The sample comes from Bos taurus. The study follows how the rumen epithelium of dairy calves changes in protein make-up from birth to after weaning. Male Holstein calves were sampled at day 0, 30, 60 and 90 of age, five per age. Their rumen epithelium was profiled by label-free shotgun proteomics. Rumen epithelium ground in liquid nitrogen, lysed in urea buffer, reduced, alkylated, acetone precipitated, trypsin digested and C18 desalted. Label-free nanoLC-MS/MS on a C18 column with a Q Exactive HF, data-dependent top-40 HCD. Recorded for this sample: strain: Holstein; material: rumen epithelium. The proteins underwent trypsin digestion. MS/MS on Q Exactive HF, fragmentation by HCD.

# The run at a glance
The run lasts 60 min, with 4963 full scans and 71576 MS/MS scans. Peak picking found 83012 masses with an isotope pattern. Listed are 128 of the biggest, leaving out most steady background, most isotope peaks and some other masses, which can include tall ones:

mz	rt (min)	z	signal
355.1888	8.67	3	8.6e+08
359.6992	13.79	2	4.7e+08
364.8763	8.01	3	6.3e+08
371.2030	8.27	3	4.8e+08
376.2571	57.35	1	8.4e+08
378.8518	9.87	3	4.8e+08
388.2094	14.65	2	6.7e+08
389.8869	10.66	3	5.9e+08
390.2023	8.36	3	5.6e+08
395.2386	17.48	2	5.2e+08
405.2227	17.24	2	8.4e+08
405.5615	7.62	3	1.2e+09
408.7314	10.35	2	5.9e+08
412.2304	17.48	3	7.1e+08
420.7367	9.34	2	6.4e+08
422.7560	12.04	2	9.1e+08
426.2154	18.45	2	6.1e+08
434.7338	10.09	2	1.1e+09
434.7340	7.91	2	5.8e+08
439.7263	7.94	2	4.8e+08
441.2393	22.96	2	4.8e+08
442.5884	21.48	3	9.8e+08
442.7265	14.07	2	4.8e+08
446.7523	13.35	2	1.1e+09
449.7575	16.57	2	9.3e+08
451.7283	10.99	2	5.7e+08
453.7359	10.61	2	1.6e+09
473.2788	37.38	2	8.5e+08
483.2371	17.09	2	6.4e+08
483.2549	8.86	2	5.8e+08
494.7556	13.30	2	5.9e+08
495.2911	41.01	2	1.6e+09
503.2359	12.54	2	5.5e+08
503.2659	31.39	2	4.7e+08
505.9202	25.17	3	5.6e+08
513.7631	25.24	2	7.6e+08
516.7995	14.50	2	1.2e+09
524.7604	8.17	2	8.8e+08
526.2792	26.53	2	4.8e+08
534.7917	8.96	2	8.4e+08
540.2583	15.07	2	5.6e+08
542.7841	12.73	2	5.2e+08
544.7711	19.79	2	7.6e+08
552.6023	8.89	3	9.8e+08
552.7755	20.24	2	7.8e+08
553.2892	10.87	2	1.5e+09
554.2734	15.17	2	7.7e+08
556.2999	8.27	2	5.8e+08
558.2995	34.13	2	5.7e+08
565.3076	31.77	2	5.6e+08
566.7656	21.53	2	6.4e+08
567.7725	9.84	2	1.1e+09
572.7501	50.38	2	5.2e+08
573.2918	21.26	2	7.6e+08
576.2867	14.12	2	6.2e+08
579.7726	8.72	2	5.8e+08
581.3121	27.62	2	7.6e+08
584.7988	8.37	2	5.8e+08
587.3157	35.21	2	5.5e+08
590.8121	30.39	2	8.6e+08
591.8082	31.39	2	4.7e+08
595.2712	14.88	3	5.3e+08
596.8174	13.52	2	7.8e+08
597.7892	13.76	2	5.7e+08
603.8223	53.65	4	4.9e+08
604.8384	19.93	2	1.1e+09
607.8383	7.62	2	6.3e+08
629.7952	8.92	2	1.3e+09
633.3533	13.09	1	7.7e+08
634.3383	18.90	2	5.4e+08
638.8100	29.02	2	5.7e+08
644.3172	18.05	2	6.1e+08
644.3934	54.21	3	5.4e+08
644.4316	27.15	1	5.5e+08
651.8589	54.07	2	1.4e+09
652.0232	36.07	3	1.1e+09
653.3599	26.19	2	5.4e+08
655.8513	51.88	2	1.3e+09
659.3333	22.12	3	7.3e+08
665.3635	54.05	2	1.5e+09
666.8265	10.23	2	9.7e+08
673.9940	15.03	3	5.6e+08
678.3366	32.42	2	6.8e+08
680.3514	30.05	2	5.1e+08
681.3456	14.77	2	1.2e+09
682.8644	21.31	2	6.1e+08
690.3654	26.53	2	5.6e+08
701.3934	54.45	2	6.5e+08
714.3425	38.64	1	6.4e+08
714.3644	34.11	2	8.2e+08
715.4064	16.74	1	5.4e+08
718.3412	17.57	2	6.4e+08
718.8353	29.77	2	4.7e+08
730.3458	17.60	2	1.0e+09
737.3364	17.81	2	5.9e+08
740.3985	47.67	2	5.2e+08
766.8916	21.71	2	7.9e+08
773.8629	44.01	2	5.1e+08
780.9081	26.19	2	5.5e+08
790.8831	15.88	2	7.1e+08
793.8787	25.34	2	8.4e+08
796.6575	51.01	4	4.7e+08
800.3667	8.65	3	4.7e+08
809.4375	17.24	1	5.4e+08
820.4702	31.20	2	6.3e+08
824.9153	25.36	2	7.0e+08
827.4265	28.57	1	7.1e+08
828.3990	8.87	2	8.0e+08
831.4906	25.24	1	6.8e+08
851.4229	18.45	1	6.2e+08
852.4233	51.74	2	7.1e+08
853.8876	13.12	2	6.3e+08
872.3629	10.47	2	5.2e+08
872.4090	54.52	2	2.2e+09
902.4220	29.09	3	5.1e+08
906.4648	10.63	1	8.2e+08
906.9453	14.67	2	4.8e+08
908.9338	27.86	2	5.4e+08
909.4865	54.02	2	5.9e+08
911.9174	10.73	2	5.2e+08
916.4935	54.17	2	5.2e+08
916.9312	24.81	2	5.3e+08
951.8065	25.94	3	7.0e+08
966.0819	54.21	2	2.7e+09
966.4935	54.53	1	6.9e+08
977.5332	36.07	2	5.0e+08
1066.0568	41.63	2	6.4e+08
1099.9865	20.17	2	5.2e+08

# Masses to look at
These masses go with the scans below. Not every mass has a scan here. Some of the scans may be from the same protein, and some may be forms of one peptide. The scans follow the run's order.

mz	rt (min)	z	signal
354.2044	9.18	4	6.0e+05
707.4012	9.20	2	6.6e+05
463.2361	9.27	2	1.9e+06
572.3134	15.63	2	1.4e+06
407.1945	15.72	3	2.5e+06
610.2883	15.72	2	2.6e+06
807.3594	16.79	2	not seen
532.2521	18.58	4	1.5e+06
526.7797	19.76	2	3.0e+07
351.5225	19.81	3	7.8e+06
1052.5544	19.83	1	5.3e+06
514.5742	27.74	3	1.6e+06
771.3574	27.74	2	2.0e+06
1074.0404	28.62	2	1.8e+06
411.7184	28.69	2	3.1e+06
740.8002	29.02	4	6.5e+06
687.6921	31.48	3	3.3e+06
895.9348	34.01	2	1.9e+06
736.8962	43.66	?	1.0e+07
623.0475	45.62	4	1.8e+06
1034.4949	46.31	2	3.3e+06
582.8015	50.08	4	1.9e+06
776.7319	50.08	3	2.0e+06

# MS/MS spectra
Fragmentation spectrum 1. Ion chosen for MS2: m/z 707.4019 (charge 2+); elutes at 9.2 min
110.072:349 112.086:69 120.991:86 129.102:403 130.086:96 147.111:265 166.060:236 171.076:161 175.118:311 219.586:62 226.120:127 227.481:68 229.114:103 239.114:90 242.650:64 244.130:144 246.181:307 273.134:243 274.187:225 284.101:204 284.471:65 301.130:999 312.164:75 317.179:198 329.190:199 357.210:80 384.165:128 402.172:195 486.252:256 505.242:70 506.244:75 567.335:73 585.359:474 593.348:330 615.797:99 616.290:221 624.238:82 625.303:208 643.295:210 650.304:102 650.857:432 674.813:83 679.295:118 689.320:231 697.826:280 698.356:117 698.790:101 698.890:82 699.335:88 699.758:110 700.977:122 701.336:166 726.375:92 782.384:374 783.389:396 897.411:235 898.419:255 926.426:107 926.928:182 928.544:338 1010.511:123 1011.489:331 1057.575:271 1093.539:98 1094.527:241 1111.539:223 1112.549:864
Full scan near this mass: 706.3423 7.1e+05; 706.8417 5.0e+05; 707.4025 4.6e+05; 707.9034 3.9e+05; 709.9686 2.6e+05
Ranking:
* IDKESQKPLEVK | very high, 99%
Source protein: NADH:ubiquinone oxidoreductase subunit V3 (NDUFV3, A0A3Q1N7L1)
Ions assigned: 147.111: y1; 246.181: y2; 585.359: y5; 928.544: y8; 1057.575: y9; 593.348: y10 2+; 650.857: y11 2+; 229.114: b2; 357.210: b3; 486.252: b4; 701.336: b6; 129.102: y1-H2O; 130.086: y1-NH3; 567.335: y5-H2O; 698.890: prec-NH3 2+

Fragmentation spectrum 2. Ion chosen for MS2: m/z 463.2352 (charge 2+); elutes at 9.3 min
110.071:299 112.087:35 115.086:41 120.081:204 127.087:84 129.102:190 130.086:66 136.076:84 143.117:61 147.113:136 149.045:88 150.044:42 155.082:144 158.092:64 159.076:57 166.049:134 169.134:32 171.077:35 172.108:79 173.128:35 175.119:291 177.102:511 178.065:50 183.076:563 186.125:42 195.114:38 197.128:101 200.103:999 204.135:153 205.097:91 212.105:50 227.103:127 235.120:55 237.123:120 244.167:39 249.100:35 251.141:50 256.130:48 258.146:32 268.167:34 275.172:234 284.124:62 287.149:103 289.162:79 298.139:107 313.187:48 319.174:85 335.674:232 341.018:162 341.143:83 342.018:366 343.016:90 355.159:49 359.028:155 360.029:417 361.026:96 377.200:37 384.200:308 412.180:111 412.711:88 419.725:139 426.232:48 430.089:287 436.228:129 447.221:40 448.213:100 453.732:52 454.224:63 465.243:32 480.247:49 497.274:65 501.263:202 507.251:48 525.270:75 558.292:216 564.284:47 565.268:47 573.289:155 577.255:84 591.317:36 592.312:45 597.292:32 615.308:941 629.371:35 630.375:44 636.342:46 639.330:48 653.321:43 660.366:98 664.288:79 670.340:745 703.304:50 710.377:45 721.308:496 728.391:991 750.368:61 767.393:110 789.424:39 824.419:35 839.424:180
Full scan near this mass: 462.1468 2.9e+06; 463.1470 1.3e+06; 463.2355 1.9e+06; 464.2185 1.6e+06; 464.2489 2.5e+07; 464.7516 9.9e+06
Ranking:
* TGPPHNFR | very high, 99%
Source protein: Interferon-induced, double-stranded RNA-activated protein kinase (EIF2AK2, F6Q5B6)
Ions assigned: 175.119: y1; 436.228: y3; 573.289: y4; 287.149: y4 2+; 670.340: y5; 335.674: y5 2+; 767.393: y6; 384.200: y6 2+; 824.419: y7; 412.711: y7 2+; 159.076: b2; 256.130: b3; 158.092: y1-NH3; 653.321: y5-NH3; 750.368: y6-NH3; 110.071: H immonium; 112.087: R-NH3 immonium; 120.081: F immonium

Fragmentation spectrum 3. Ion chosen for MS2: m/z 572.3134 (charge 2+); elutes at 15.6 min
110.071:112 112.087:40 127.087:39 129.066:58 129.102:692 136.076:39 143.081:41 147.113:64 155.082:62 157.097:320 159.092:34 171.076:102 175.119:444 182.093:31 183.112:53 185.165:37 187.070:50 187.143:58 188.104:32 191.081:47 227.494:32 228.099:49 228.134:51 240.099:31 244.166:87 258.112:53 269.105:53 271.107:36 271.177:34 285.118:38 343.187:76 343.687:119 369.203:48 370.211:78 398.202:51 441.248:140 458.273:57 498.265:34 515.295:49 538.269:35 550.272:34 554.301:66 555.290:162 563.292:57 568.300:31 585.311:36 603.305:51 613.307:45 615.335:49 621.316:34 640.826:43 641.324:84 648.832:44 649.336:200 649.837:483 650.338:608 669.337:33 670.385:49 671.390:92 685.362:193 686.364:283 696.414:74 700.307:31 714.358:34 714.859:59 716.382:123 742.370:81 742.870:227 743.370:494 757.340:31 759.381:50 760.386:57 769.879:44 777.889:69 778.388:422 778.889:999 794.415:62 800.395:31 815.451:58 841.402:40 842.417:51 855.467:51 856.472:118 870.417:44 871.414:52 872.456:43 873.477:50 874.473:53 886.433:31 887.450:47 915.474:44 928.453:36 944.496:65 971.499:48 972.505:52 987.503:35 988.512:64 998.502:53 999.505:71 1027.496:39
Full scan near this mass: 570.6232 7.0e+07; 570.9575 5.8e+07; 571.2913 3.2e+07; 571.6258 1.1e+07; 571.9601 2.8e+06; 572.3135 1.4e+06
Ranking: no reliable match

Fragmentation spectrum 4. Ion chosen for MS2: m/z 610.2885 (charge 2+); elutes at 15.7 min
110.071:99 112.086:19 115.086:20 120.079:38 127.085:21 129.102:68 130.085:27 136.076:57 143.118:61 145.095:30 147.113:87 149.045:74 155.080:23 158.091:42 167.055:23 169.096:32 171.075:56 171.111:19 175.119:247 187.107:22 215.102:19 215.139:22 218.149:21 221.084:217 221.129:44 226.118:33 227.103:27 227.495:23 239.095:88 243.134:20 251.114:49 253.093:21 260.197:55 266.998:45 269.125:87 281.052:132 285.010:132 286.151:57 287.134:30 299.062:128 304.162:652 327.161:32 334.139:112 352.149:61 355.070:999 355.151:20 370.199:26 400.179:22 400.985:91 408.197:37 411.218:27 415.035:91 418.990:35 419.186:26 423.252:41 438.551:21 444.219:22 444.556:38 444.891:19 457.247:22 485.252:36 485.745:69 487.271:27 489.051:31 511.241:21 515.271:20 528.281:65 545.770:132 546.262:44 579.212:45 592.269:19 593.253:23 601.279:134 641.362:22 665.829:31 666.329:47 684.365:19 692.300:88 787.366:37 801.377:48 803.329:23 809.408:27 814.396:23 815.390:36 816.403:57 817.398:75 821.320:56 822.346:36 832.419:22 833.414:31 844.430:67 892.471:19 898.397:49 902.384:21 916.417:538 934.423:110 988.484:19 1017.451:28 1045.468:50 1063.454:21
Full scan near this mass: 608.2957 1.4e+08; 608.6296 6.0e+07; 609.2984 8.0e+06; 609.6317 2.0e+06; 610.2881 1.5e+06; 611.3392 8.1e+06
Ranking:
* ERLELC[+57.0215]DER | very high, 99%
Source protein: Cytochrome b-c1 complex subunit 6, mitochondrial (UQCRH, P00126)
Ions assigned: 175.119: y1; 304.162: y2; 419.186: y3; 579.212: y4; 692.300: y5; 934.423: y7; 545.770: y8 2+; 286.151: b2; 528.281: b4; 641.362: b5; 801.377: b6; 916.417: b7; 1045.468: b8; 158.091: y1-NH3; 287.134: y2-NH3; 803.329: y6-H2O; 269.125: b2-NH3; 511.241: b4-NH3; 898.397: b7-H2O; 601.279: prec-H2O 2+; 112.086: R-NH3 immonium

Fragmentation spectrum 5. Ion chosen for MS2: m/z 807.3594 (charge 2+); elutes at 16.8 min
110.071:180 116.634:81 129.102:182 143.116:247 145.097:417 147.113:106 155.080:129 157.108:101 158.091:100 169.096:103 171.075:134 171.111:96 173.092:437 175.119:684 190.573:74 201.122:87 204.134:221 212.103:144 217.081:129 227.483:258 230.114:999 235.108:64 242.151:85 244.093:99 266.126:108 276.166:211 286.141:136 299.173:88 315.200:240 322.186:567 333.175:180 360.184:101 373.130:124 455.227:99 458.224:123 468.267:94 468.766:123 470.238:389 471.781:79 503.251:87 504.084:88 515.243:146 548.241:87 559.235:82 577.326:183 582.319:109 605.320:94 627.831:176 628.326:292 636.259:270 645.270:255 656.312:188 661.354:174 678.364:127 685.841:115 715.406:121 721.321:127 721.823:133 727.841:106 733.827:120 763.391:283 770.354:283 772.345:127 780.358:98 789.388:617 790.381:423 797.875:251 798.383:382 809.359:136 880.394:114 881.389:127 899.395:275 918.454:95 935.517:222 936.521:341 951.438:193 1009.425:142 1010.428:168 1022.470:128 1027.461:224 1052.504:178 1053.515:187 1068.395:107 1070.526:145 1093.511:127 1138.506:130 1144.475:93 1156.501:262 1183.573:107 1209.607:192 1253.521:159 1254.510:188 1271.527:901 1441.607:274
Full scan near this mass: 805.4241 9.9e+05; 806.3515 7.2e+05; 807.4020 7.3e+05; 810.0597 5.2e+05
Ranking:
* TAGIDEQENWHEGK | very high, 99%
Source protein: Cytosol aminopeptidase (LAP3, P00727)
Ions assigned: 147.113: y1; 204.134: y2; 333.175: y3; 470.238: y4; 656.312: y5; 770.354: y6; 899.395: y7; 1027.461: y8; 1156.501: y9; 1271.527: y10; 636.259: y10 2+; 1441.607: y12; 721.321: y12 2+; 173.092: b2; 230.114: b3; 458.224: b5; 1144.475: b10; 129.102: y1-H2O; 881.389: y7-H2O; 1010.428: y8-NH3; 1138.506: y9-H2O; 1253.521: y10-H2O; 1254.510: y10-NH3; 155.080: b2-H2O; 212.103: b3-H2O; 145.097: a2; 242.151: int. AGI; 286.141: int. GID; 110.071: H immonium; 721.823: y12 2+ isotope
Another precursor seems to contribute: GTSFEAAAASGGSASSEK [z=2] - 809.359: y9; 880.394: y10; 951.438: y11; 1022.470: y12; 1093.511: y13

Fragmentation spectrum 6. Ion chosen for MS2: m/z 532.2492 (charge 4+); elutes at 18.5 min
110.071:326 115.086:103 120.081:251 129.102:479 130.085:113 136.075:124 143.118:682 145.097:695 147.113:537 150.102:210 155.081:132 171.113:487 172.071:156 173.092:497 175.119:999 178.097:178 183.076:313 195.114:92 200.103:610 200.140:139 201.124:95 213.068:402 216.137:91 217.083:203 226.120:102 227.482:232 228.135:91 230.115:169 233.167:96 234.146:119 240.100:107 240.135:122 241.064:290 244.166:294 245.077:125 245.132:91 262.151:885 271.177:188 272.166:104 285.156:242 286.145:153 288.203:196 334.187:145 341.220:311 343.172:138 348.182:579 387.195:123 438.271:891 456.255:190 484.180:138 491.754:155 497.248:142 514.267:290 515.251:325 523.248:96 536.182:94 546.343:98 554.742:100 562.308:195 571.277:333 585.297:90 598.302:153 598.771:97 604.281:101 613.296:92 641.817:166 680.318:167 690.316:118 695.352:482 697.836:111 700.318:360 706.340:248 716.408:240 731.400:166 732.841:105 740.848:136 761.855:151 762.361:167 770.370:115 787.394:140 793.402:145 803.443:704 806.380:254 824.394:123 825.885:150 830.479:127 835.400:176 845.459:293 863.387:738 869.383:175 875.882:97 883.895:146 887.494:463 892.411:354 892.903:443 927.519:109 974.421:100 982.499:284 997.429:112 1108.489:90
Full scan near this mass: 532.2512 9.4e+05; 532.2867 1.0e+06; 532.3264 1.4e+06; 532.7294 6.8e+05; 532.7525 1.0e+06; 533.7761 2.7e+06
Against scan 5, this peptide measures about 512.26 Da heavier. Shared peaks include that scan's b2 and b3. Moved by the same mass, divided by the ion's charge: that scan's y2 to 716.408 (y6 here), y3 to 845.459 (y7 here), y4 to 982.499 (y8 here), y10 2+ to 892.411 (y14 2+ here).
Ranking:
* TAGIDEQENWHEGKENIR | very high, 99%
Source protein: Cytosol aminopeptidase (LAP3, P00727)
Ions assigned: 175.119: y1; 288.203: y2; 716.408: y6; 845.459: y7; 982.499: y8; 491.754: y8 2+; 641.817: y10 2+; 706.340: y11 2+; 770.370: y12 2+; 892.411: y14 2+; 173.092: b2; 230.115: b3; 271.177: y2-NH3; 514.267: y4-NH3; 697.836: y11-NH3 2+; 761.855: y12-NH3 2+; 825.885: y13-H2O 2+; 883.895: y14-NH3 2+; 155.081: b2-H2O; 145.097: a2; 110.071: H immonium; 762.361: y12-NH3 2+ isotope

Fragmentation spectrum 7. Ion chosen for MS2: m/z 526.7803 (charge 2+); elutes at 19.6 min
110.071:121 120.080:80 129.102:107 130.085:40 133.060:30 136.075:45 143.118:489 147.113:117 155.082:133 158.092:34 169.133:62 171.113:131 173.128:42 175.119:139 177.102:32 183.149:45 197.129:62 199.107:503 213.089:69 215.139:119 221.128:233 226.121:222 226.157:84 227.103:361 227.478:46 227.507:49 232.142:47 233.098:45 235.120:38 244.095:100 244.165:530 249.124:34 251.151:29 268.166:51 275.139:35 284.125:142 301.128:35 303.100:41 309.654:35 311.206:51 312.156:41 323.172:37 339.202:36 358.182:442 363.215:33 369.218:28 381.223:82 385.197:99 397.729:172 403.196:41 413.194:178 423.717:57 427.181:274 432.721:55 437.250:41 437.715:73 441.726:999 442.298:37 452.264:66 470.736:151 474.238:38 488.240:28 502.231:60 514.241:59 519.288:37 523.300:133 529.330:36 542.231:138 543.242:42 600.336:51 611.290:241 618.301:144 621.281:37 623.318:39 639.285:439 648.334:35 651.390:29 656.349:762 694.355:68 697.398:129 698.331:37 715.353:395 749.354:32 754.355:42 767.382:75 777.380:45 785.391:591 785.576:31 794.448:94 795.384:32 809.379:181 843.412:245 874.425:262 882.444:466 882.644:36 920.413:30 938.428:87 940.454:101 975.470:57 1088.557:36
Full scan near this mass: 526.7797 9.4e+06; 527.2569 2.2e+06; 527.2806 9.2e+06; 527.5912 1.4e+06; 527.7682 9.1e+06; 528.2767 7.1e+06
Ranking:
* GLPEGFAHPK | very high, 99%
Source protein: Sulfide:quinone oxidoreductase, mitochondrial (SQOR, F1MKF8)
Ions assigned: 147.113: y1; 244.165: y2; 381.223: y3; 452.264: y4; 656.349: y6; 785.391: y7; 882.444: y8; 441.726: y8 2+; 171.113: b2; 268.166: b3; 129.102: y1-H2O; 130.085: y1-NH3; 226.157: y2-H2O; 363.215: y3-H2O; 767.382: y7-H2O; 432.721: y8-H2O 2+; 143.118: a2; 284.125: int. PEG; 413.194: int. GFAH; 502.231: int. PEGFA; 639.285: int. PEGFAH; 110.071: H immonium; 120.080: F immonium

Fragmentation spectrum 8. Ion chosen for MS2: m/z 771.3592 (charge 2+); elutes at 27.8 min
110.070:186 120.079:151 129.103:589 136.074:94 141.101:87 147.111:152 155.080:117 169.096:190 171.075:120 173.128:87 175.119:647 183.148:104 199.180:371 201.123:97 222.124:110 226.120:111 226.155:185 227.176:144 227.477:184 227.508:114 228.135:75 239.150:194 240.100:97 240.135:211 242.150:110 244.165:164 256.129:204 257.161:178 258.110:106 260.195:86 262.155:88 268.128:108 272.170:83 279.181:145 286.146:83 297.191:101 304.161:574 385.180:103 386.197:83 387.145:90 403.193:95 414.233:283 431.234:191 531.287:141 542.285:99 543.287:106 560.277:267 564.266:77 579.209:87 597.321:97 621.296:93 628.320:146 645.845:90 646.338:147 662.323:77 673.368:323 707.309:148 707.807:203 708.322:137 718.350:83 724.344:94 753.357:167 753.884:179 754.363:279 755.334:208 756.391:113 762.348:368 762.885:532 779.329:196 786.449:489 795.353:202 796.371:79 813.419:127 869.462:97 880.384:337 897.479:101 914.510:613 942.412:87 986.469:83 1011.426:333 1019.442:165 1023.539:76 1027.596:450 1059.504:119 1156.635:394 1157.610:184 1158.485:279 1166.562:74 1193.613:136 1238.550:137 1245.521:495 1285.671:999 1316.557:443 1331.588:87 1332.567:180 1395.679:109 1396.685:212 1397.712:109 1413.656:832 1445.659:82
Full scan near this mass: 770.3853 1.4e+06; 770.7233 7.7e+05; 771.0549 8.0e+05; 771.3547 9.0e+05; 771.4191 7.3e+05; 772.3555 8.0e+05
Ranking:
* KPASFMTSIC[+57.0215]DER | very high, 99%
Source protein: ATP-citrate synthase (ACLY, Q32PF2)
Ions assigned: 175.119: y1; 304.161: y2; 579.209: y4; 779.329: y6; 880.384: y7; 1011.426: y8; 1158.485: y9; 1245.521: y10; 1316.557: y11; 707.309: y12 2+; 226.155: b2; 297.191: b3; 531.287: b5; 662.323: b6; 1238.550: b11; 286.146: y2-H2O; 279.181: b3-H2O; 762.348: prec-H2O 2+; 256.129: int. PAS; 403.193: int. PASF; 120.079: F immonium; 707.807: y12 2+ isotope

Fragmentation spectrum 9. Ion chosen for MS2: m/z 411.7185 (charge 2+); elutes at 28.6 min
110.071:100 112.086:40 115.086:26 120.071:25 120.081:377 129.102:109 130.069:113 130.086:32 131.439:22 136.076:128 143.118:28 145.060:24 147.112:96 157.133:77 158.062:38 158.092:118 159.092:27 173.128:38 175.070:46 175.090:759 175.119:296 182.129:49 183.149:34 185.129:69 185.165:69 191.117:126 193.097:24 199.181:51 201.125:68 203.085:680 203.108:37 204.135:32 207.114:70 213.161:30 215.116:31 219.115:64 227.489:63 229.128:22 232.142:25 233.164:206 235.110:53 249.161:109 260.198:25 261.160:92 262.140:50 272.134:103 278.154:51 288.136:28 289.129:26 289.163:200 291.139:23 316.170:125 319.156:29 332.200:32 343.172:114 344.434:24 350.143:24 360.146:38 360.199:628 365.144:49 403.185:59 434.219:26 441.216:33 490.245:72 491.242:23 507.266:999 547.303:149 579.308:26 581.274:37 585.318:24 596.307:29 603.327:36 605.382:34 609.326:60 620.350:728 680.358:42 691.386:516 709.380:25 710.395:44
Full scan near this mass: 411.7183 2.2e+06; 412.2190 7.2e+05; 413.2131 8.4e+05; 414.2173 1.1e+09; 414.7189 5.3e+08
Ranking:
* MALFAGGR | very high, 99%
Source protein: TMED4 protein (TMED4, A4FV10)
Ions assigned: 175.119: y1; 232.142: y2; 289.163: y3; 360.199: y4; 507.266: y5; 620.350: y6; 691.386: y7; 203.085: b2; 316.170: b3; 158.092: y1-NH3; 215.116: y2-NH3; 272.134: y3-NH3; 343.172: y4-NH3; 490.245: y5-NH3; 603.327: y6-NH3; 175.090: a2; 157.133: int. AL-CO; 185.129: int. AL; 191.117: int. FA-CO; 219.115: int. FA; 233.164: int. LF-CO; 261.160: int. LF; 112.086: R-NH3 immonium; 120.081: F immonium

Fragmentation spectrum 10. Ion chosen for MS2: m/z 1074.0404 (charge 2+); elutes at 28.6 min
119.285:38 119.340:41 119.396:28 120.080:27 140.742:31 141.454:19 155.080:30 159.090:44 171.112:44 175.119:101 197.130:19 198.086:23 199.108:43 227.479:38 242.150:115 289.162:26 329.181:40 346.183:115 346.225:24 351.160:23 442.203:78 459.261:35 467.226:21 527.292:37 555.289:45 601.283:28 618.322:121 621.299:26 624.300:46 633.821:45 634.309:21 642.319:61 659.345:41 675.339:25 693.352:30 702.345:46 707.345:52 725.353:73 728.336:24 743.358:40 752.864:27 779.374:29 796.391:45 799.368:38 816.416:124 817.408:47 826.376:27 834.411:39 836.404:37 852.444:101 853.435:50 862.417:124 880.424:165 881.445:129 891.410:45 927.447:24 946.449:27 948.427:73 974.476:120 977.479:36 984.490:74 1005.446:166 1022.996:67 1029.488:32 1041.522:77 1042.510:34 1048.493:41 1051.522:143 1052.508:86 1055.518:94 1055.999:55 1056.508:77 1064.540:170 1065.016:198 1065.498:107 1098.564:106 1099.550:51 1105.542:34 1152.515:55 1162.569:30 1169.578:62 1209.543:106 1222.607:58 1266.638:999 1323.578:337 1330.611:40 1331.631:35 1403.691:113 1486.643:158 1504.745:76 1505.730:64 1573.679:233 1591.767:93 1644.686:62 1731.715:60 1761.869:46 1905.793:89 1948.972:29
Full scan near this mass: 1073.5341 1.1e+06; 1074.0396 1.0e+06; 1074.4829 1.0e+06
Ranking:
* TPWGLSTHPAGGPAPTPSTGTR at M+1 | very high, 99%
Source protein: NADH:ubiquinone oxidoreductase subunit V3 (NDUFV3, A0A3Q1N7L1)
Ions assigned: 175.119: y1; 618.322: y6; 816.416: y8; 984.490: y10; 1041.522: y11; 1098.564: y12; 1169.578: y13; 1266.638: y14; 633.821: y14 2+; 1403.691: y15; 702.345: y15 2+; 1504.745: y16; 752.864: y16 2+; 1591.767: y17; 796.391: y17 2+; 1761.869: y19; 881.445: y19 2+; 974.476: y20 2+; 1022.996: y21 2+; 199.108: b2; 442.203: b4; 555.289: b5; 642.319: b6; 743.358: b7; 880.424: b8; 977.479: b9; 1048.493: b10; 1105.542: b11; 1162.569: b12; 601.283: y6-NH3; 693.352: y15-H2O 2+; 624.300: b6-H2O; 725.353: b7-H2O; 862.417: b8-H2O; 621.299: b13-H2O 2+; 171.112: a2; 527.292: a5; 1064.540: prec-H2O 2+; 1065.016: prec-NH3 2+; 155.080: int. GP; 159.090: W immonium

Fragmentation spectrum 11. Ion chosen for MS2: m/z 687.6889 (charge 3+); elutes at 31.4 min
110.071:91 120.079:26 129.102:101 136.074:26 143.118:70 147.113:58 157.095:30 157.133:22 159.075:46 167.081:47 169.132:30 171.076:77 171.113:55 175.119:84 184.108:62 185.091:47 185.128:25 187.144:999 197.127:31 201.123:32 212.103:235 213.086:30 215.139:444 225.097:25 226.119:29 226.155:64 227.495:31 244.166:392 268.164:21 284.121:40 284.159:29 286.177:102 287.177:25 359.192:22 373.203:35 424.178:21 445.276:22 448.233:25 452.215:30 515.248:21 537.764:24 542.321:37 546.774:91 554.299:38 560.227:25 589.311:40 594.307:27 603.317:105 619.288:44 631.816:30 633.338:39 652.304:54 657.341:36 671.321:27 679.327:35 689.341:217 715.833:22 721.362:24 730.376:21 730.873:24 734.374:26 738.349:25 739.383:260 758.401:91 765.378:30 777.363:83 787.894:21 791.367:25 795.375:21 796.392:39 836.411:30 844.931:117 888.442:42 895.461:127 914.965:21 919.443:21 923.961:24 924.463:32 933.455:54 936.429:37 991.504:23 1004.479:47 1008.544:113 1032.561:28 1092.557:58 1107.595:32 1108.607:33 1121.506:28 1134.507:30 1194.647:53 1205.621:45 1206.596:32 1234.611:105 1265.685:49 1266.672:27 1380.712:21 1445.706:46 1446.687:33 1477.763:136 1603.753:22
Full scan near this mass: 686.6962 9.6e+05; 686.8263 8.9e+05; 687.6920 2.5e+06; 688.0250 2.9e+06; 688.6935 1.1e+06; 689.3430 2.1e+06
Ranking:
* TLASPNPDASVLHTDQGLPK | very high, 99%
Source protein: NADH:ubiquinone oxidoreductase subunit V3 (NDUFV3, A0A3Q1N7L1)
Ions assigned: 147.113: y1; 244.166: y2; 542.321: y5; 758.401: y7; 895.461: y8; 448.233: y8 2+; 1008.544: y9; 1107.595: y10; 1194.647: y11; 1265.685: y12; 633.338: y12 2+; 1380.712: y13; 1477.763: y14; 739.383: y14 2+; 844.931: y16 2+; 888.442: y17 2+; 923.961: y18 2+; 215.139: b2; 286.177: b3; 373.203: b4; 796.392: b8; 129.102: y1-H2O; 226.155: y2-H2O; 991.504: y9-NH3; 589.311: y11-NH3 2+; 730.376: y14-H2O 2+; 730.873: y14-NH3 2+; 787.894: y15-NH3 2+; 836.411: y16-NH3 2+; 914.965: y18-H2O 2+; 197.127: b2-H2O; 268.164: b3-H2O; 936.429: b10-H2O; 187.144: a2; 143.118: int. GL-CO; 157.095: int. SP-CO; 157.133: int. LA-CO; 159.075: int. AS; 167.081: int. SP-H2O; 171.113: int. GL; 184.108: int. PN-CO; 185.091: int. SP; 185.128: int. LA; 212.103: int. PN; 213.086: int. PD; 284.121: int. PDA; 424.178: int. PNPD; 110.071: H immonium; 924.463: y18 2+ isotope; 1108.607: y10 isotope

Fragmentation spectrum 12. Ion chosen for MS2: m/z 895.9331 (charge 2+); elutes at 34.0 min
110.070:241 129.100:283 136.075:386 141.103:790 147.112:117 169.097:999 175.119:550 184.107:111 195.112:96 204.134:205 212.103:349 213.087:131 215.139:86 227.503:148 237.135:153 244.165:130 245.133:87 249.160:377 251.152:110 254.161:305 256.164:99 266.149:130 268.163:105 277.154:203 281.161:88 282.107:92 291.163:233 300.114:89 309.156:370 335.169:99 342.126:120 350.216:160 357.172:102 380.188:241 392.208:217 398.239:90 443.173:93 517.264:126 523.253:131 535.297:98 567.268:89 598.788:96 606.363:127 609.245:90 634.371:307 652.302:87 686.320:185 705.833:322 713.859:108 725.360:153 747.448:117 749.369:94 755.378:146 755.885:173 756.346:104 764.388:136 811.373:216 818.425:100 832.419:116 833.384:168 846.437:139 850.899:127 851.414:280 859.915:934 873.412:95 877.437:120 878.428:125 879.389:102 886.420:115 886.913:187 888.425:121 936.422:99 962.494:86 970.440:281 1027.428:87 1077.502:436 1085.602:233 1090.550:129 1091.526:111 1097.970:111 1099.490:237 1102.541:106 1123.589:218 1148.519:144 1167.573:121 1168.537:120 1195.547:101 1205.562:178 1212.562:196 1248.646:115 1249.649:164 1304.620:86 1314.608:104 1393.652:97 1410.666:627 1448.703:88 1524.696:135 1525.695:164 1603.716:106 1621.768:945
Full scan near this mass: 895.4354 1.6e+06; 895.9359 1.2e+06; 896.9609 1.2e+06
Ranking:
* APPNPTLEHFYMTSGK at M+1 | very high, 99%
Source protein: Ceramide synthase 2 (CERS2, Q3ZBF8)
Ions assigned: 147.112: y1; 204.134: y2; 291.163: y3; 392.208: y4; 523.253: y5; 686.320: y6; 833.384: y7; 970.440: y8; 1099.490: y9; 1212.562: y10; 1410.666: y12; 705.833: y12 2+; 1524.696: y13; 1621.768: y14; 811.373: y14 2+; 859.915: y15 2+; 169.097: b2; 266.149: b3; 380.188: b4; 129.100: y1-H2O; 1195.547: y10-NH3; 1393.652: y12-NH3; 850.899: y15-H2O 2+; 851.414: y15-NH3 2+; 141.103: a2; 886.420: prec-H2O 2+; 886.913: prec-NH3 2+; 184.107: int. PN-CO; 195.112: int. PP; 212.103: int. PN; 215.139: int. TL; 309.156: int. PPN; 725.360: int. PTLEHF; 110.070: H immonium; 136.075: Y immonium; 1525.695: y13 isotope

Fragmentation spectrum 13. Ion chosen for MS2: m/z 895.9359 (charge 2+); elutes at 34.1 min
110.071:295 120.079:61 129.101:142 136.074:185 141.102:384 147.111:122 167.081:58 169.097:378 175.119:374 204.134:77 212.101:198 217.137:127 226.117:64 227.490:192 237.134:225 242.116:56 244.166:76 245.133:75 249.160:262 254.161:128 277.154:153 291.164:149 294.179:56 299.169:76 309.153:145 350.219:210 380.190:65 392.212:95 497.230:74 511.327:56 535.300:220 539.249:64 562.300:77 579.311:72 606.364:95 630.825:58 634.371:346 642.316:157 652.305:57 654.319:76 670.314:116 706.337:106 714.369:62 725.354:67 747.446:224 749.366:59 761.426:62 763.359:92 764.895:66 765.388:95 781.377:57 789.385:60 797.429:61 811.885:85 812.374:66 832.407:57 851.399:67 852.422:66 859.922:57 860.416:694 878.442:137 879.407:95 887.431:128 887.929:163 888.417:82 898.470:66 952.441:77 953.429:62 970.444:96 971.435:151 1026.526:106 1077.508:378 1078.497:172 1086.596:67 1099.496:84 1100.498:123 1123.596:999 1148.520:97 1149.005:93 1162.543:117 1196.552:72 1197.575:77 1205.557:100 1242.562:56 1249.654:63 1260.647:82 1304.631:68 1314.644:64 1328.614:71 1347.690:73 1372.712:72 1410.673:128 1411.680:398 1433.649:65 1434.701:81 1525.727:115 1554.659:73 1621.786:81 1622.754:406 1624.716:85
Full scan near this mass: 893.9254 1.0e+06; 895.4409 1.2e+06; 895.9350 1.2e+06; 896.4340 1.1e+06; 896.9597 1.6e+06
Ranking:
* APPNPTLEHFYMTSGK at M+1 | low, 60%
* APPN[+0.9840]PTLEHFYMTSGK | very low, 25%
Source protein: Ceramide synthase 2 (CERS2, Q3ZBF8)
Ions assigned, taking the likeliest candidate: 147.111: y1; 204.134: y2; 291.164: y3; 392.212: y4; 970.444: y8; 1099.496: y9; 1410.673: y12; 1621.786: y14; 859.922: y15 2+; 169.097: b2; 380.190: b4; 129.101: y1-H2O; 952.441: y8-H2O; 953.429: y8-NH3; 851.399: y15-NH3 2+; 141.102: a2; 110.071: H immonium; 120.079: F immonium; 136.074: Y immonium; 860.416: y15 2+ isotope; 1100.498: y9 isotope; 1411.680: y12 isotope

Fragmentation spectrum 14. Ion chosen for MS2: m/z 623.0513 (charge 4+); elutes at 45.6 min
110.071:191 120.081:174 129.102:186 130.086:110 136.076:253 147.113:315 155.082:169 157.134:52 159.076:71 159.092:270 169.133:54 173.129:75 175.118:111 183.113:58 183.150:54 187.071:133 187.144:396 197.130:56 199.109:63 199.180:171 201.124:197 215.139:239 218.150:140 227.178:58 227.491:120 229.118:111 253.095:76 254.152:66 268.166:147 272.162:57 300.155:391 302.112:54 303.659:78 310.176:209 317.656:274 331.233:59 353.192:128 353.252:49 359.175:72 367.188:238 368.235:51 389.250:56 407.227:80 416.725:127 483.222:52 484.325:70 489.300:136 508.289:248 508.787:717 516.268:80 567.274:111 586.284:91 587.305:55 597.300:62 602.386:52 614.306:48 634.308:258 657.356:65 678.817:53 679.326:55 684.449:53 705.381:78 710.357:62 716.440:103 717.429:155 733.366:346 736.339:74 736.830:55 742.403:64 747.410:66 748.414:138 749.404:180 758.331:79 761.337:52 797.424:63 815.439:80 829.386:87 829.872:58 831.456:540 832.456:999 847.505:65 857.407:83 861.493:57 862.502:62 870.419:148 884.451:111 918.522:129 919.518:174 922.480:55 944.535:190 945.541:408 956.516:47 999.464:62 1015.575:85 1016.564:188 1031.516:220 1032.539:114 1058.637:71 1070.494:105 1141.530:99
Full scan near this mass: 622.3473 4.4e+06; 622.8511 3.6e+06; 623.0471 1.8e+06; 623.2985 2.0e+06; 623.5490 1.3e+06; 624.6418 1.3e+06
Ranking:
* DHRPQVVWDSQAAEHFFEYK | high, 90%
Source protein: Chitinase domain-containing protein 1 (CHID1, Q5EAB4)
Ions assigned: 147.113: y1; 310.176: y2; 586.284: y4; 870.419: y6; 999.464: y7; 1070.494: y8; 1141.530: y9; 678.817: y11 2+; 736.339: y12 2+; 253.095: b2; 634.308: b5; 317.656: b5 2+; 733.366: b6; 367.188: b6 2+; 832.456: b7; 416.725: b7 2+; 567.274: b9 2+; 129.102: y1-H2O; 130.086: y1-NH3; 705.381: a6; 110.071: H immonium; 120.081: F immonium; 136.076: Y immonium; 159.092: W immonium

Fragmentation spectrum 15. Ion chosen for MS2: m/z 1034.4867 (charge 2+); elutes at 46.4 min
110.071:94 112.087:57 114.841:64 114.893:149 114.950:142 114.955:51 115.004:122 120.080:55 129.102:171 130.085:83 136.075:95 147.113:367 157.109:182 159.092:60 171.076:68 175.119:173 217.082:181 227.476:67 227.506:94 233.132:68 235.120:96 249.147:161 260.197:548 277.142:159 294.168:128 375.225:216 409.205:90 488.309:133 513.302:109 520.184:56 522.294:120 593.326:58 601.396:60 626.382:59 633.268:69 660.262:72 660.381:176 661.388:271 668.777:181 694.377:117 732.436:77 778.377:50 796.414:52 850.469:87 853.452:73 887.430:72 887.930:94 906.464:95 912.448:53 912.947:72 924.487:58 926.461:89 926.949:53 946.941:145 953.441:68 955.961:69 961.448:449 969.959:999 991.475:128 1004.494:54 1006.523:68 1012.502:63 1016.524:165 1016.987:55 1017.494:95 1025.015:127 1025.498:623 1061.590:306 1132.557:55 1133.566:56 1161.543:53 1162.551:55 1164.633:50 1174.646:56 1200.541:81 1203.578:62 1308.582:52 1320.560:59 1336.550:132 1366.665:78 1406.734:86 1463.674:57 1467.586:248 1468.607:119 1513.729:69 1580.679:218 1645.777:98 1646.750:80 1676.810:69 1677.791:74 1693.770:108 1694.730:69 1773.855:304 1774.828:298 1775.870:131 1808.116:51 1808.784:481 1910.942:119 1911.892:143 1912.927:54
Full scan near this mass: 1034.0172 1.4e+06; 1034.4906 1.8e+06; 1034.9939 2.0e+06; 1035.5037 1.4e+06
Ranking:
* SEM[+15.9949]EAQNQE[-18.0106]YKMLLDIK | low, 60%
* SEMEAQNQE[-18.0106]YKM[+15.9949]LLDIK | very low, 25%
Ions assigned, taking the likeliest candidate: 147.113: y1; 260.197: y2; 375.225: y3; 488.309: y4; 601.396: y5; 732.436: y6; 926.461: y15 2+; 217.082: b2; 1336.550: b11; 668.777: b11 2+; 1467.586: b12; 1580.679: b13; 1693.770: b14; 1808.784: b15; 961.448: b16 2+; 129.102: y1-H2O; 130.085: y1-NH3; 660.262: b11-NH3 2+; 1025.498: prec-H2O 2+; 136.075: Y immonium

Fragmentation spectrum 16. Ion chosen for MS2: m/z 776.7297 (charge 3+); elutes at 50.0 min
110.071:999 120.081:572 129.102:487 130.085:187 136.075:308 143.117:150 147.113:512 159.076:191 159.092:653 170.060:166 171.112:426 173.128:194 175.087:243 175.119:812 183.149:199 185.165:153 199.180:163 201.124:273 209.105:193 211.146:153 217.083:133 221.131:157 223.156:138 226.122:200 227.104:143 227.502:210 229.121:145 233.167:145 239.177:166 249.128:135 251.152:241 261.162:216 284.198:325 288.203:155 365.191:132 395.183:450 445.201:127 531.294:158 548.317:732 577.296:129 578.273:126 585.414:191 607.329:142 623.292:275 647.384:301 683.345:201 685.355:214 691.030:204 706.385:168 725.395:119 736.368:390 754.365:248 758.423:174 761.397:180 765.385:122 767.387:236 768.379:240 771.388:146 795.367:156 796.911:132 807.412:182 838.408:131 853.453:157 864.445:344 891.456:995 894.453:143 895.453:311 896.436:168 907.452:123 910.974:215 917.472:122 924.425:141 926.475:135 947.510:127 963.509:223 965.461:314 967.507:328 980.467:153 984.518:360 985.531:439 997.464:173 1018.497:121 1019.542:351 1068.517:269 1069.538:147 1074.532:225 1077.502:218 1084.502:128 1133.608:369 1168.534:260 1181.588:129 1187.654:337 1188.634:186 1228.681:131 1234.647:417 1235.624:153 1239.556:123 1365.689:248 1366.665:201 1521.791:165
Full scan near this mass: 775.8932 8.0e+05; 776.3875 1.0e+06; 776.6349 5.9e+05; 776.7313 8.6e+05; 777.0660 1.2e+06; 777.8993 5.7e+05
Ranking:
* WAHLDIAGVMTNKDEVPYLR | very high, 99%
Source protein: Cytosol aminopeptidase (LAP3, P00727)
Ions assigned: 175.119: y1; 288.203: y2; 548.317: y4; 647.384: y5; 891.456: y7; 1019.542: y8; 1133.608: y9; 1234.647: y10; 1365.689: y11; 683.345: y11 2+; 1521.791: y13; 761.397: y13 2+; 796.911: y14 2+; 853.453: y15 2+; 910.974: y16 2+; 967.507: y17 2+; 691.030: y18 3+; 395.183: b3; 623.292: b5; 736.368: b6; 807.412: b7; 864.445: b8; 963.509: b9; 531.294: y4-NH3; 758.423: y6-H2O; 768.379: b14-NH3 2+; 1068.517: b19-H2O 2+; 209.105: int. AH; 223.156: int. HL-CO; 251.152: int. HL; 110.071: H immonium; 136.075: Y immonium; 159.092: W immonium

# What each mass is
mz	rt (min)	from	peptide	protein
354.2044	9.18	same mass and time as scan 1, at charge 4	IDKESQKPLEVK	NDUFV3
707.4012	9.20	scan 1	IDKESQKPLEVK	NDUFV3
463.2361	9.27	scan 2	TGPPHNFR	EIF2AK2
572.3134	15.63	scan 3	not assigned	-
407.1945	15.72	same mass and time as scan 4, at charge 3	ERLELC[+57.0215]DER	UQCRH
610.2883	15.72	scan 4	ERLELC[+57.0215]DER	UQCRH
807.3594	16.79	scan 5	TAGIDEQENWHEGK	LAP3
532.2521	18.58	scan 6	TAGIDEQENWHEGKENIR	LAP3
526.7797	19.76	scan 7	GLPEGFAHPK	SQOR
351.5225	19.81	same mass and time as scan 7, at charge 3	GLPEGFAHPK	SQOR
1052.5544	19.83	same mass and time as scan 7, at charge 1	GLPEGFAHPK	SQOR
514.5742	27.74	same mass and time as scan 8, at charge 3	KPASFMTSIC[+57.0215]DER	ACLY
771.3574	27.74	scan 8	KPASFMTSIC[+57.0215]DER	ACLY
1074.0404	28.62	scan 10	TPWGLSTHPAGGPAPTPSTGTR at M+1	NDUFV3
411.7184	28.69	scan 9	MALFAGGR	TMED4
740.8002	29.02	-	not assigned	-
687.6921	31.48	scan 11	TLASPNPDASVLHTDQGLPK	NDUFV3
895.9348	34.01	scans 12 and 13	APPNPTLEHFYMTSGK at M+1	CERS2
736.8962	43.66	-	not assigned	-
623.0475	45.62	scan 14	DHRPQVVWDSQAAEHFFEYK	CHID1
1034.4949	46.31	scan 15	SEM[+15.9949]EAQNQE[-18.0106]YKMLLDIK (site uncertain)	-
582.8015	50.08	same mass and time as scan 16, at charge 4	WAHLDIAGVMTNKDEVPYLR	LAP3
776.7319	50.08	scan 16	WAHLDIAGVMTNKDEVPYLR	LAP3

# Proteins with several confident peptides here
- Scans 1, 10 and 11: 3 peptides of NADH:ubiquinone oxidoreductase subunit V3 (NDUFV3, A0A3Q1N7L1). These scans cover residues 132-151, 316-327 and 334-355 of its 512 residues.
- Scans 5, 6 and 16: 3 peptides of Cytosol aminopeptidase (LAP3, P00727). These scans cover residues 105-122 and 477-496 of its 519 residues.